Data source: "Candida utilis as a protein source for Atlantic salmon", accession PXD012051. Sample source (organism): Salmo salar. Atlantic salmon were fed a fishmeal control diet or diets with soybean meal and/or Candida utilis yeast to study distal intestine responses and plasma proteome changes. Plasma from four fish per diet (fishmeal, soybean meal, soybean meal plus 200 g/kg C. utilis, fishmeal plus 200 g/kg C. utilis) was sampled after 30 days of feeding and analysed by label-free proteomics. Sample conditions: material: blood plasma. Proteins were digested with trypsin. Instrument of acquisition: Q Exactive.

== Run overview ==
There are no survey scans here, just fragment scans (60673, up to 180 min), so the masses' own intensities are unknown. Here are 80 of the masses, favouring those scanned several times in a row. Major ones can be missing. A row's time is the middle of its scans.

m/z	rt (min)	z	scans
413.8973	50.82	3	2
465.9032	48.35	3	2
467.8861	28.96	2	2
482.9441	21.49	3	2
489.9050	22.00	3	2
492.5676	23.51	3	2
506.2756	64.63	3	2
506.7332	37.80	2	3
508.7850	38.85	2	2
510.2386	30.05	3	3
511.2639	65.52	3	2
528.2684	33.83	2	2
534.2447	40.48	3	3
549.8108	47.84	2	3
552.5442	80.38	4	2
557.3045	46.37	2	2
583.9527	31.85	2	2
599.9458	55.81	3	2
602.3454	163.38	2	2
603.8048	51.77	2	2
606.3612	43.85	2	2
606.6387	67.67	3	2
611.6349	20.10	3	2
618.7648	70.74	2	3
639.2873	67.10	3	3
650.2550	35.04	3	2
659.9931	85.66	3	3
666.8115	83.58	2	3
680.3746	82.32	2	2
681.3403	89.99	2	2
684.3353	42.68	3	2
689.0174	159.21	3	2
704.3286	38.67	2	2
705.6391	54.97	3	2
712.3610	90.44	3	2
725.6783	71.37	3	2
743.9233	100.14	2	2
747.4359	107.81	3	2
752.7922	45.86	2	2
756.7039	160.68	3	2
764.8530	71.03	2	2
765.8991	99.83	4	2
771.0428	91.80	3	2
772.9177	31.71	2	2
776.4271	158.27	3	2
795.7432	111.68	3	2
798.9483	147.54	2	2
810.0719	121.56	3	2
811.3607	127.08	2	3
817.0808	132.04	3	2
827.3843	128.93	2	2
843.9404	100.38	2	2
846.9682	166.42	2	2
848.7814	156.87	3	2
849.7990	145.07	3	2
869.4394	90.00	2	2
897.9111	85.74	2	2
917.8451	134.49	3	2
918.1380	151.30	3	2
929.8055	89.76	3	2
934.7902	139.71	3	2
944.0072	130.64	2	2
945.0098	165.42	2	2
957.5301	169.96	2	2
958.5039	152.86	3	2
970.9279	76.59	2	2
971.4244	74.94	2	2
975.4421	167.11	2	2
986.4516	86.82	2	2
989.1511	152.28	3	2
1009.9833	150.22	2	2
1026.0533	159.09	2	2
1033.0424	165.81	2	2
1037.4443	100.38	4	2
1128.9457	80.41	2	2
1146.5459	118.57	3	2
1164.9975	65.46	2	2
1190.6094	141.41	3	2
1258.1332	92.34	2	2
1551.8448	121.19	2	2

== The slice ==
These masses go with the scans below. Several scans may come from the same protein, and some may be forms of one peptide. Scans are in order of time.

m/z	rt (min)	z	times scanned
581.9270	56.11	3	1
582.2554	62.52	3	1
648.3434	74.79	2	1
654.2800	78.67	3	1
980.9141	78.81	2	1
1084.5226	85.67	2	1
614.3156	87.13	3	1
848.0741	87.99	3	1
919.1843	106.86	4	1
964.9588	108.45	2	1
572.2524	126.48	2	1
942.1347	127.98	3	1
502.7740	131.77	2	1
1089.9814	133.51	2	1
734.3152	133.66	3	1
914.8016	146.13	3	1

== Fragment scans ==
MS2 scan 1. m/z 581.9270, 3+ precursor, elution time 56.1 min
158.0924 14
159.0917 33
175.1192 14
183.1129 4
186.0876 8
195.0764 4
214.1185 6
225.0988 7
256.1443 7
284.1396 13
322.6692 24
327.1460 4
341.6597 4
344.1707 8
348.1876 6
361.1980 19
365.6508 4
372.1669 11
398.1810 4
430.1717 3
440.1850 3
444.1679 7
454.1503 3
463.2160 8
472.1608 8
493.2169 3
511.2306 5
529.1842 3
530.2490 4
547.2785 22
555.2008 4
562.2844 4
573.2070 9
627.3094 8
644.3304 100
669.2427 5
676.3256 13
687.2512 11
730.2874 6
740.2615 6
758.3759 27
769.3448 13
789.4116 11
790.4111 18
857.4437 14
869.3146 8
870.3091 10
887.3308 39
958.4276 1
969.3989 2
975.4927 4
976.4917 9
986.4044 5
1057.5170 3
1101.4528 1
Possible peptides:
1) SC[+57.0215]SHTNAEVNPWWR (99%)
Assigned peaks:
y4	644.33
b8	887.33
imm(W)	159.09
y5	758.38
y4++	322.67
y3	547.28
y2	361.20
y6	857.44
y1-NH3	158.09
y1	175.12
int(PW)	284.14
b6	687.25
b8-NH3	870.31
b5	573.21
y4-NH3	627.31
y2-NH3	344.17
b8-H2O	869.31
b4	472.16
b8++	444.17
int(SH)	225.10
int(PW-CO)	256.14
int(VN)	214.12
b6-H2O	669.24
b9	986.40
y3-NH3	530.25
int(NPW)	398.18
b5-H2O	555.20
y8	1057.52
b4-H2O	454.15
Apparently also in the isolation window: NAWLNVDNSK (2+, m/z 580.79): b2 186.09, y3 348.19, b3 372.17, y4 463.22, y5 562.28, y6 676.33, y7 789.41, y8 975.49

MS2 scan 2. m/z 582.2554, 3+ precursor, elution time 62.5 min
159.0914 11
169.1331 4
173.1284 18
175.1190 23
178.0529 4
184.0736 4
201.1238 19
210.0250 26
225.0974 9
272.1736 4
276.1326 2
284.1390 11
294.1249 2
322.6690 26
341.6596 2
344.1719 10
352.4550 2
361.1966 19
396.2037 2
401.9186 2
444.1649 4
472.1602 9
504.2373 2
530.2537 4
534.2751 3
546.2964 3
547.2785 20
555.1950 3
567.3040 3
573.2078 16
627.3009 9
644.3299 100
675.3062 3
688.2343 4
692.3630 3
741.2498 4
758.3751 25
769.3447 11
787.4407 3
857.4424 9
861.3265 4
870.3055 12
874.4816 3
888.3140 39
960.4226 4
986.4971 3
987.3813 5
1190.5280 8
Against scan 1, this peptide measures about 0.99 Da heavier. Recurring here: scan 1's b5, y1, y2, y3, y4, y4++, y5 and y6. Moved by the same mass: that scan's b6 to 688.23, b8 to 888.31, b9 to 987.38.
Possible peptides:
1) SC[+57.0215]SHTN[+0.9840]AEVNPWWR (99%)
Assigned peaks:
y4	644.33
b8	888.31
y4++	322.67
y5	758.38
y1	175.12
y3	547.28
y2	361.20
b5	573.21
b8-H2O	870.31
int(PW)	284.14
imm(W)	159.09
y2-NH3	344.17
int(SH)	225.10
b4	472.16
y6	857.44
y4-NH3	627.30
b9	987.38
y3-NH3	530.25
b6	688.23
a4	444.16
b5-H2O	555.20

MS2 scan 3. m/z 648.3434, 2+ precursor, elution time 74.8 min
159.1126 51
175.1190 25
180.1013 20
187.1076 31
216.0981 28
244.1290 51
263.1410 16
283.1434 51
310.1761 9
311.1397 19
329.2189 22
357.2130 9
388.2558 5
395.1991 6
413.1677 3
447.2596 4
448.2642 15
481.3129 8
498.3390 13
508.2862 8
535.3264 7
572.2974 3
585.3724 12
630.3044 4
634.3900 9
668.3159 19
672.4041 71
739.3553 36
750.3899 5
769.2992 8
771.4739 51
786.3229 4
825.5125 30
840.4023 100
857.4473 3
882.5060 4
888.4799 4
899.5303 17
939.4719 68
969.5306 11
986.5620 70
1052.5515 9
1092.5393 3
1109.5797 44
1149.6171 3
Possible peptides:
1) SVGLVTAC[+57.0215]LYGR (99%)
Assigned peaks:
y7	840.40
y8	939.47
b3	244.13
a2	159.11
y10	1109.58
y6	739.36
b2	187.11
y1	175.12
a4	329.22
y5	668.32
b4	357.21
y9	1052.55
y4	508.29
y3	395.20

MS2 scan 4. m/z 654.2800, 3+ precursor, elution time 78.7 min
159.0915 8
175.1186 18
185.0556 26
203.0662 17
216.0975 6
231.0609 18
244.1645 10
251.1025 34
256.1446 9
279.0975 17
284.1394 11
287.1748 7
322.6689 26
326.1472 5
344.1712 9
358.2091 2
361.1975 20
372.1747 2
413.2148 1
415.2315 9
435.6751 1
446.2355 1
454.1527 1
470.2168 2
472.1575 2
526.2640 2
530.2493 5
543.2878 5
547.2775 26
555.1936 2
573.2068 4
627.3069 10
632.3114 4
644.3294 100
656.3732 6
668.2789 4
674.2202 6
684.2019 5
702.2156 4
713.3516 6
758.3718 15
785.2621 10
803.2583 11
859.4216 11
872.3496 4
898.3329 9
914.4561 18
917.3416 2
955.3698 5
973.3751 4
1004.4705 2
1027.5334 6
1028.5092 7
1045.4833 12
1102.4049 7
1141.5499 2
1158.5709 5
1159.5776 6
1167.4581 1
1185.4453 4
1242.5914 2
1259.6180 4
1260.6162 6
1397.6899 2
Possible peptides:
1) DDSC[+57.0215]SHTLGETNPWWR (99%)
Assigned peaks:
y4	644.33
y4++	322.67
y3	547.28
y2	361.20
b2	231.06
y1	175.12
a2	203.07
y5	758.37
y8	1045.48
y6	859.42
b7	803.26
int(PW)	284.14
y4-NH3	627.31
y2-NH3	344.17
int(PW-CO)	256.14
b8-H2O	898.33
imm(W)	159.09
b10	1102.40
int(TN)	216.10
y10 isotope	1260.62
a6	674.22
y9 isotope	1159.58
y3-NH3	530.25
b6-H2O	684.20
int(SHT)	326.15
y9	1158.57
b6	702.22
b9	973.38
b11-H2O	1185.45
y10	1259.62
y9-NH3	1141.55
int(SC[+57.0215]SH)	472.16
int(PWW)	470.22
y10-NH3	1242.59

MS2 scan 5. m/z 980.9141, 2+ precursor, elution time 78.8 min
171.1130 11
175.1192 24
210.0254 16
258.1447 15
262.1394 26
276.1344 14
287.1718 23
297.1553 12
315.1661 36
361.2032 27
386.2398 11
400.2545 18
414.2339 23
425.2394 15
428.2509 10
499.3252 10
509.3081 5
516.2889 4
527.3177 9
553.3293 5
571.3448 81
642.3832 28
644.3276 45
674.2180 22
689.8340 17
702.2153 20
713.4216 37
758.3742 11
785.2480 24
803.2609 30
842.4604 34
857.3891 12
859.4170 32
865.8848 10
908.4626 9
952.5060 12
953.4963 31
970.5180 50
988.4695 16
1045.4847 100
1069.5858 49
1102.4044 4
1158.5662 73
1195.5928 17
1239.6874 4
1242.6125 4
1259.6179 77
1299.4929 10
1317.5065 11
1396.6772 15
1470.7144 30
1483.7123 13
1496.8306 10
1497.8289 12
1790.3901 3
Same neutral mass as scan 4, in a different charge state and at about the same time. Shared peaks include scan 4's y1, y2, y4, y5, y6, y8, y9 and y10.
Possible peptides:
1) DDSC[+57.0215]SHTLGETNPWWR (99%)
Assigned peaks:
y8	1045.48
y10	1259.62
y9	1158.57
y4	644.33
y6	859.42
b7	803.26
y2	361.20
y1	175.12
b7-H2O	785.25
a6	674.22
b6	702.22
y11-H2O++	689.83
y7	988.47
y11	1396.68
y12	1483.71
y14-NH3++	857.39
b12	1317.51
int(LG)	171.11
y5	758.37
b12-H2O	1299.49
y14++	865.88
b10	1102.40
y10-NH3	1242.61

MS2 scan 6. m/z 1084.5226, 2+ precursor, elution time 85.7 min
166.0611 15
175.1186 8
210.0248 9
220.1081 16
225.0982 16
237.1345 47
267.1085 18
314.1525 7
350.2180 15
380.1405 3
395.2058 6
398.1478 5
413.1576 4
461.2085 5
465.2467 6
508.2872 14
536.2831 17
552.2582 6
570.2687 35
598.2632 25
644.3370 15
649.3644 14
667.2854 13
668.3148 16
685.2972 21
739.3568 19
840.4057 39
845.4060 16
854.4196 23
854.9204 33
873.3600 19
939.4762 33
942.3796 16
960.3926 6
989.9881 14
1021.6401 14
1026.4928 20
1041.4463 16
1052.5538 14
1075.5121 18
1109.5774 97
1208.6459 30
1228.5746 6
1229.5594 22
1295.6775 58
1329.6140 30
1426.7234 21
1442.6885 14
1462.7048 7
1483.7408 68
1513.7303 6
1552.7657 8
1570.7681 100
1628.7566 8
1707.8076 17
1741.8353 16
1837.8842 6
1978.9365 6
Against scan 3, the neutral mass is about 872.36 Da heavier. Shared peaks include that scan's y3, y4, y5, y6, y7, y8, y9 and y10. Shifted by that mass: that scan's b4 to 1229.56 (b12 here).
Possible peptides:
1) VTMEHSGMSVGLVTAC[+57.0215]LYGR (99%)
Assigned peaks:
y15	1570.77
y10	1109.58
y14	1483.74
y12	1295.68
y7	840.41
a5	570.27
y8	939.48
y16++ isotope	854.92
y11	1208.65
b5	598.26
y16++	854.42
b12	1229.56
y13	1426.72
b6	685.30
b8	873.36
y6	739.36
int(EH)	267.11
parent-H2O++	1075.51
b10-H2O	1041.45
int(HS)	225.10
y5	668.31
y16-H2O++	845.41
b9-H2O	942.38
y9	1052.55
y4	508.29
b6-H2O	667.29
y1	175.12
y15-H2O	1552.77
b3-H2O	314.15
y3	395.21
b9	960.39
b4	461.21
int(MEH)	398.15
int(HSGM)	413.16
int(MEH-H2O)	380.14

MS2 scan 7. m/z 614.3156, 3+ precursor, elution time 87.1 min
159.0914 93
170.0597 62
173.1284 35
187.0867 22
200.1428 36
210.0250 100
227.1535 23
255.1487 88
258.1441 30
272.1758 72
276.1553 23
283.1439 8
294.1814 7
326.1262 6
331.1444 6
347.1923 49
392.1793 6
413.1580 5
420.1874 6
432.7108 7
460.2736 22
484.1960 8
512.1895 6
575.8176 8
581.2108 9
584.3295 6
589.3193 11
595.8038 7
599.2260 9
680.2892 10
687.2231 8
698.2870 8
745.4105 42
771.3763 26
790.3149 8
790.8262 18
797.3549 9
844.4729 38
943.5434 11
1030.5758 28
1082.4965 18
Possible peptides:
1) WLADMGHSVVGVEIAEK (99%)
Assigned peaks:
imm(W)	159.09
a2	272.18
y3	347.19
y7	745.41
y8	844.47
y2-H2O	258.14
y10	1030.58
y15++	771.38
y2	276.16
y4	460.27
y5	589.32
y9	943.54
y11-NH3++	575.82
int(MGH)	326.13
y11++	584.33
int(MGHS)	413.16

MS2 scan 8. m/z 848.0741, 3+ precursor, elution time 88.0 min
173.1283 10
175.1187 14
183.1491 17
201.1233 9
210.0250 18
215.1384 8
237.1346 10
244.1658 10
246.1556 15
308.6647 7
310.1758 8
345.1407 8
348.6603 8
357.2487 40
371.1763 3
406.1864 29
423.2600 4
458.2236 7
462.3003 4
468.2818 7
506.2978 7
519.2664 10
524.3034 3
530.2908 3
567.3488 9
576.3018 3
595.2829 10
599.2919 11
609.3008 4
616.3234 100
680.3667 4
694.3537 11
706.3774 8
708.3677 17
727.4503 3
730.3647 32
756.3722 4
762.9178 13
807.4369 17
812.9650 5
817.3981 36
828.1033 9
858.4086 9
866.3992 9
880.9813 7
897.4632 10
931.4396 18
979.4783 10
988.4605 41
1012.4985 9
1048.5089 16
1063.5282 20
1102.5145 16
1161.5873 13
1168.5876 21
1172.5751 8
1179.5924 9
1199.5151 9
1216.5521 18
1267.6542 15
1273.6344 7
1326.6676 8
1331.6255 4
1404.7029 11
Possible peptides:
1) ISGAEIHVGDSLFNNGNSNPLC[+57.0215]AR (98%)
Assigned peaks:
y5	616.32
y9	988.46
y7	817.40
y6	730.36
y3	406.19
y8	931.44
y11	1216.55
b8	807.44
b7	708.37
b11-H2O	1048.51
y2	246.16
y1	175.12
b12-H2O	1161.59
y5-NH3	599.29
b10	979.48
a2	173.13
int(HV)	237.13
y4	519.27
b12	1179.59
b2	201.12
y11-NH3	1199.52
int(SGAE)	345.14
b13	1326.67
b5	458.22
y5++	308.66
a7	680.37
int(PLC[+57.0215])	371.18

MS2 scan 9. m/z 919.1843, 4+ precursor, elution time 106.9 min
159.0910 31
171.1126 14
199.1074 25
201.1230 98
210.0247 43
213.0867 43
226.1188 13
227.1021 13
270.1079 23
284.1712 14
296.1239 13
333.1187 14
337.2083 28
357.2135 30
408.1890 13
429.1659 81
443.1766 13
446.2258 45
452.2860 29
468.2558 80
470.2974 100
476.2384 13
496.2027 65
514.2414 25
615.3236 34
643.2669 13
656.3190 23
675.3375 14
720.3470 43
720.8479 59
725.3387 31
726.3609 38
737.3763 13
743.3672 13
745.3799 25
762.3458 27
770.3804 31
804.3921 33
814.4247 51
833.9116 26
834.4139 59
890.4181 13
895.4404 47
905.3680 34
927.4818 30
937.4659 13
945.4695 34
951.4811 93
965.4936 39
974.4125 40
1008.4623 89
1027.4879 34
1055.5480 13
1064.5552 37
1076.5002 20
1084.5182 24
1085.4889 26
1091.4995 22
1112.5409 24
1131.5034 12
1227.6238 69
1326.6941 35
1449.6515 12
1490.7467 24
Possible peptides:
1) DIKIPEGPDFFDEDYTGNQYVYLHAQFPSHK picked at isotope +3 (70%)
2) DIKIPEGPDFFDEDYTGN[+0.9840]QYVYLHAQFPSHK picked at isotope +2 (20%)
A deamidated peptide is hard to tell from a heavier isotope of the unmodified one.
Assigned peaks for the leading candidate:
b4	470.30
a2	201.12
y8	951.48
y4	468.26
y10	1227.62
int(PEGPD)	496.20
y7	814.42
int(PD)	213.09
b9	965.49
y6-NH3	726.36
y9	1064.56
y11	1326.69
y16++	945.47
y5	615.32
b3	357.21
b4-H2O	452.29
int(PE-CO)	199.11
y12++	745.38
y18++	1084.52
int(GPD)	270.11
y2	284.17
int(PEGPDF)	643.27
y8++	476.24
int(PE)	227.10
y4-NH3++	226.12

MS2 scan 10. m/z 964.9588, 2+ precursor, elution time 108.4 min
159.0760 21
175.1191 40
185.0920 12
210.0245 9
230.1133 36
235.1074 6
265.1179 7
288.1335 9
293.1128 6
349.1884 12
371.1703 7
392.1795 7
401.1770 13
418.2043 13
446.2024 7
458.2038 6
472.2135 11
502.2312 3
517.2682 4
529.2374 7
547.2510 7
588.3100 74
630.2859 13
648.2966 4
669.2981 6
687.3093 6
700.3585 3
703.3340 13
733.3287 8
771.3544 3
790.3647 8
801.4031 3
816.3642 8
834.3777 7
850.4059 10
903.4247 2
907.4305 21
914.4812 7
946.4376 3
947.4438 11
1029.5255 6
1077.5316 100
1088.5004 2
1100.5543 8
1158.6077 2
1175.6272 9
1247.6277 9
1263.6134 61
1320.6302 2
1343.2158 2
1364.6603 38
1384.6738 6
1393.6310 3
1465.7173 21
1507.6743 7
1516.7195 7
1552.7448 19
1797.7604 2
Possible peptides:
1) TGAFSTTWIGGFDAVQDR (99%)
Assigned peaks:
y10	1077.53
y5	588.31
y11	1263.61
y1	175.12
y12	1364.66
b3	230.11
y8	907.43
b2	159.08
y13	1465.72
y14	1552.74
y3-NH3	401.18
y6	703.33
y3	418.20
y7	850.41
int(TW)	288.13
b8-H2O	834.38
b5-H2O	446.20
b6-H2O	547.25
int(FS)	235.11
y4	517.27
b7-H2O	648.30
y9-H2O	946.44

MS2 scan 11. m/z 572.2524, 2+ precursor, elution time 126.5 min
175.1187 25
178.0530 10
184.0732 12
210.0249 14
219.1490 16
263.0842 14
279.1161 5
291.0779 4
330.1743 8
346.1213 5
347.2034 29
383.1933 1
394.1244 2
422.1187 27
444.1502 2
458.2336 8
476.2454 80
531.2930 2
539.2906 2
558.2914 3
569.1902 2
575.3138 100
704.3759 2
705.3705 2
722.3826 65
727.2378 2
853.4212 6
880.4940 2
Possible peptides:
1) C[+39.9949]FMFVETAR (75%)
Assigned peaks:
y5	575.31
y4	476.25
y6	722.38
y3	347.20
b3	422.12
y1	175.12
a2	263.08
y3-NH3	330.17
y4-H2O	458.23
y7	853.42
int(FM)	279.12
b2	291.08
y5-NH3	558.29
a3	394.12
y6-H2O	704.38
b4	569.19

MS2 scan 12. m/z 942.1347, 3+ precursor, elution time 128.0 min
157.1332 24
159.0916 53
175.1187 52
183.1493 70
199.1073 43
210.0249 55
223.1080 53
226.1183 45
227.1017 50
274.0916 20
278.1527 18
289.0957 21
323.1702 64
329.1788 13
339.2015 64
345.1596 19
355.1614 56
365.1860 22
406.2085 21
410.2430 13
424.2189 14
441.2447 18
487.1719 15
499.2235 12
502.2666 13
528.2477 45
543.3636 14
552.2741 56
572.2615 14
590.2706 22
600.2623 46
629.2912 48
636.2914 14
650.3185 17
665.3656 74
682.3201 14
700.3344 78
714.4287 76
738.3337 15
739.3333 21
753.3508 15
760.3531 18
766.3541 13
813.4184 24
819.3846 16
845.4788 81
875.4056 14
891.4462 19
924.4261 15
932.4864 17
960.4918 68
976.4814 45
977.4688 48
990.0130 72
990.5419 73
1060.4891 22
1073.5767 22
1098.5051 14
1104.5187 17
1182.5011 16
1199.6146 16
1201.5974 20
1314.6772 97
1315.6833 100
Possible peptides:
1) ALC[+57.0215]SWPEPPQTQLPIQYIATYSMK picked at isotope +2 (90%)
Assigned peaks:
y11 isotope	1315.68
y11	1314.68
y6	700.33
int(PPQTQL)	665.37
y17++	990.01
int(QLP)	339.20
int(PPQ)	323.17
int(PPQTQ)	552.27
imm(W)	159.09
y5	629.29
b5-H2O	600.26
y4	528.25
y8	976.48
a2	157.13
y7	813.42
y3	365.19
b3	345.16
y2	278.15
y16-H2O++	932.49
int(PEPPQT)	650.32
y10-H2O	1199.61
int(PPQT)	424.22
y6-H2O	682.32
int(PIQY)	502.27

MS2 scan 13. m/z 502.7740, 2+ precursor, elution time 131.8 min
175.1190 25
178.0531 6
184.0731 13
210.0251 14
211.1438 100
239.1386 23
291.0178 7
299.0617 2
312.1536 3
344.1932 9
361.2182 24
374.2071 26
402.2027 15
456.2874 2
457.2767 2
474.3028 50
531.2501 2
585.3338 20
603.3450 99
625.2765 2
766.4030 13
Possible peptides:
1) VTSNEISVR (95%)
Assigned peaks:
y5	603.35
y4	474.30
y1	175.12
y3	361.22
y5-H2O	585.33
b4	402.20
y3-NH3	344.19
y4-NH3	457.28
y4-H2O	456.29

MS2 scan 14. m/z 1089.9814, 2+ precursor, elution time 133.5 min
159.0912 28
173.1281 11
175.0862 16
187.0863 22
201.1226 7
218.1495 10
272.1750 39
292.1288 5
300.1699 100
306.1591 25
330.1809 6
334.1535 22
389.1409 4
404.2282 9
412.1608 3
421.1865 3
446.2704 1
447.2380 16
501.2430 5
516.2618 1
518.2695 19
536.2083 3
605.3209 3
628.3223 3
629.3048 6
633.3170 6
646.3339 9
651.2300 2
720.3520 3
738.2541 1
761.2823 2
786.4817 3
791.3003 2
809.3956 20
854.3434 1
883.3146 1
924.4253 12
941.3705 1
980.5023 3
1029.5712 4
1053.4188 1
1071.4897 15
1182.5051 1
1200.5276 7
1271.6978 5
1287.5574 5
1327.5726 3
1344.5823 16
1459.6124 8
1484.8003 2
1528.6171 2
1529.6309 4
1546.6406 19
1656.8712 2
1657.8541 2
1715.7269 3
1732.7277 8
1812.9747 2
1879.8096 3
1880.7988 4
Possible peptides:
1) LWFWSDGSEFDYQNWAK (99%)
Assigned peaks:
b2	300.17
a2	272.18
imm(W)	159.09
int(WF-CO)	306.16
int(WF)	334.15
y6	809.40
y4	518.27
y13	1546.64
y11	1344.58
b3	447.24
y8	1071.49
y7	924.43
y2	218.15
y3	404.23
y5	646.33
y14	1732.73
y12	1459.61
y2-NH3	201.12
y9	1200.53
y5-NH3	629.30
b4	633.32
y4-NH3	501.24
y10	1287.56
int(YQ)	292.13
y15 isotope	1880.80
y13-NH3	1529.63
y11-NH3	1327.57
y15	1879.81
int(FWS)	421.19
a4	605.32
b5	720.35
y13-H2O	1528.62
y9-H2O	1182.51
Apparently also in the isolation window: SLLGYSTSALDQTDDKLLDVYVFGVGDNVNKNELNLIASR (4+, m/z 1090.06): y4 446.27, y7 786.48, y9 1029.57, y11 1271.70, y15 1656.87

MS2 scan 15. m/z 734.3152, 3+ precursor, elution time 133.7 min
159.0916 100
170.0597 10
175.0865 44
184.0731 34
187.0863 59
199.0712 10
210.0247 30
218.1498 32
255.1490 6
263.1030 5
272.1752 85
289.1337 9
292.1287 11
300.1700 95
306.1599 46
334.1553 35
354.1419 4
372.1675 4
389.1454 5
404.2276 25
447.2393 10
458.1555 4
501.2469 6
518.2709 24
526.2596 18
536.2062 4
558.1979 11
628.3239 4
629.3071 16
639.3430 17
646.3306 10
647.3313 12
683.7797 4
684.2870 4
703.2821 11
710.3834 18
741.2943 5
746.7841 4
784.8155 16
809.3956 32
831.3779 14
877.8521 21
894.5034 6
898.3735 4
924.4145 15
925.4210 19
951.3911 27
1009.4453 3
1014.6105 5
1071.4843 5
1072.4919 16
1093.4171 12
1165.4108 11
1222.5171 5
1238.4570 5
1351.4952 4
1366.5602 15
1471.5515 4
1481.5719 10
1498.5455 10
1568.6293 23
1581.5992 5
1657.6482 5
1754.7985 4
Compared with scan 14, this peptide measures about 21.98 Da heavier. Recurring here: that scan's b3, y2, y3, y4, y5, y6, y7 and y8. Shifted by that mass: that scan's y9 to 1222.52, y11 to 1366.56, y12 to 1481.57, y13 to 1568.63.
Possible peptides:
1) LWFWSDGSEFDYQNWAK with a sodium ion in place of a proton (+21.982 Da) (unlocalised) (90%)
Assigned peaks:
imm(W)	159.09
b2	300.17
a2	272.18
int(WF-CO)	306.16
int(WF)	334.16
y2	218.15
y6	809.40
y15++	951.39
y3	404.23
y4	518.27
y13	1568.63
y14++	877.85
y13++	784.82
y5-NH3	629.31
y7	924.41
y11	1366.56
int(YQ)	292.13
y5	646.33
y12	1481.57
b3	447.24
y4-NH3	501.25
int(WSD)	389.15
y8	1071.48
y12++	741.29
y9	1222.52
int(FD)	263.10
y11++ isotope	684.29
y11++	683.78
int(NWA)	372.17

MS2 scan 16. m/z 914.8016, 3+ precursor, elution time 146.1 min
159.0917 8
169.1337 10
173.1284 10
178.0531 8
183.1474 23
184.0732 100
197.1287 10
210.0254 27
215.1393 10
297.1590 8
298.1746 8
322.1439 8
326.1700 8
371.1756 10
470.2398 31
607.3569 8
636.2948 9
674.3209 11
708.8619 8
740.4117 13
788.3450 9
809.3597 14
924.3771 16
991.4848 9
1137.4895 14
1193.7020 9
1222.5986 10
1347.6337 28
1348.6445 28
Possible peptides:
1) DSAPVTTILDPLVAPLNVDWC[+57.0215]QTSK picked at isotope +2 (60%)
Assigned peaks:
y11 isotope	1348.64
y11	1347.63
y6	809.36
y9	1137.49
y11++	674.32
y3-H2O++	159.09

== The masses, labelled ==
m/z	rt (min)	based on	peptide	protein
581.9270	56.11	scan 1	SC[+57.0215]SHTNAEVNPWWR	Uncharacterized protein isoform X1 (A0A1S3RWS0)
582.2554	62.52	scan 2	SC[+57.0215]SHTN[+0.9840]AEVNPWWR	Uncharacterized protein isoform X1 (A0A1S3RWS0)
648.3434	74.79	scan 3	SVGLVTAC[+57.0215]LYGR	Biotinidase-like (A0ABM3E298)
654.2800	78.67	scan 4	DDSC[+57.0215]SHTLGETNPWWR	Uncharacterized protein isoform X1 (A0A1S3RWS0)
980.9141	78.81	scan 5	DDSC[+57.0215]SHTLGETNPWWR	Uncharacterized protein isoform X1 (A0A1S3RWS0)
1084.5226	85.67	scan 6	VTMEHSGMSVGLVTAC[+57.0215]LYGR	Biotinidase-like (A0ABM3E298)
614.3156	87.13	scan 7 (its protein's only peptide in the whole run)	WLADMGHSVVGVEIAEK	TPMT (rests on one peptide)
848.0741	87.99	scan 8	ISGAEIHVGDSLFNNGNSNPLC[+57.0215]AR	Uncharacterized protein isoform X1 (A0A1S3RWS0)
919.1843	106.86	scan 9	DIKIPEGPDFFDEDYTGNQYVYLHAQFPSHK picked at isotope +3 (uncertain)	LOW QUALITY PROTEIN: complement C3 (A0A1S3PMF1)
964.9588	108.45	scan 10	TGAFSTTWIGGFDAVQDR	a variant or close relative of ssl-2
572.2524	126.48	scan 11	C[+39.9949]FMFVETAR (uncertain)	ssl-2, if the peptide is right
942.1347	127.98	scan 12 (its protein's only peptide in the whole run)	ALC[+57.0215]SWPEPPQTQLPIQYIATYSMK picked at isotope +2	ebi3 (rests on one peptide)
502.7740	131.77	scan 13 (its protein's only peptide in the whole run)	VTSNEISVR	LOW QUALITY PROTEIN: dynein axonemal heavy chain 6 (A0ABM3FC77) (rests on one peptide)
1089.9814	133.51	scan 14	LWFWSDGSEFDYQNWAK	ssl-2
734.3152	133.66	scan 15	LWFWSDGSEFDYQNWAK and a sodium ion in place of a proton (+21.982 Da), position not fixed by the fragments	ssl-2
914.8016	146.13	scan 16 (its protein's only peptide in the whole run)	DSAPVTTILDPLVAPLNVDWC[+57.0215]QTSK picked at isotope +2 (uncertain)	TPMT, if the peptide is right (rests on one peptide)

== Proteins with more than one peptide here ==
- Scans 1, 2, 4, 5 and 8: 3 peptides of Uncharacterized protein isoform X1 (LOC106605344, A0A1S3RWS0). These scans cover residues 57-72, 395-408 and 433-456 of its 530 residues.
- Scans 3 and 6: 2 peptides of Biotinidase-like (LOC123730898, A0ABM3E298). These scans cover residues 105-124 of its 129 residues.
- Scans 10, 14 and 15: 2 peptides of Serum lectin isoform 1 precursor isoform X1 (ssl-2, A0ABM3E246) or of its close relatives. Scan 11 may belong here too.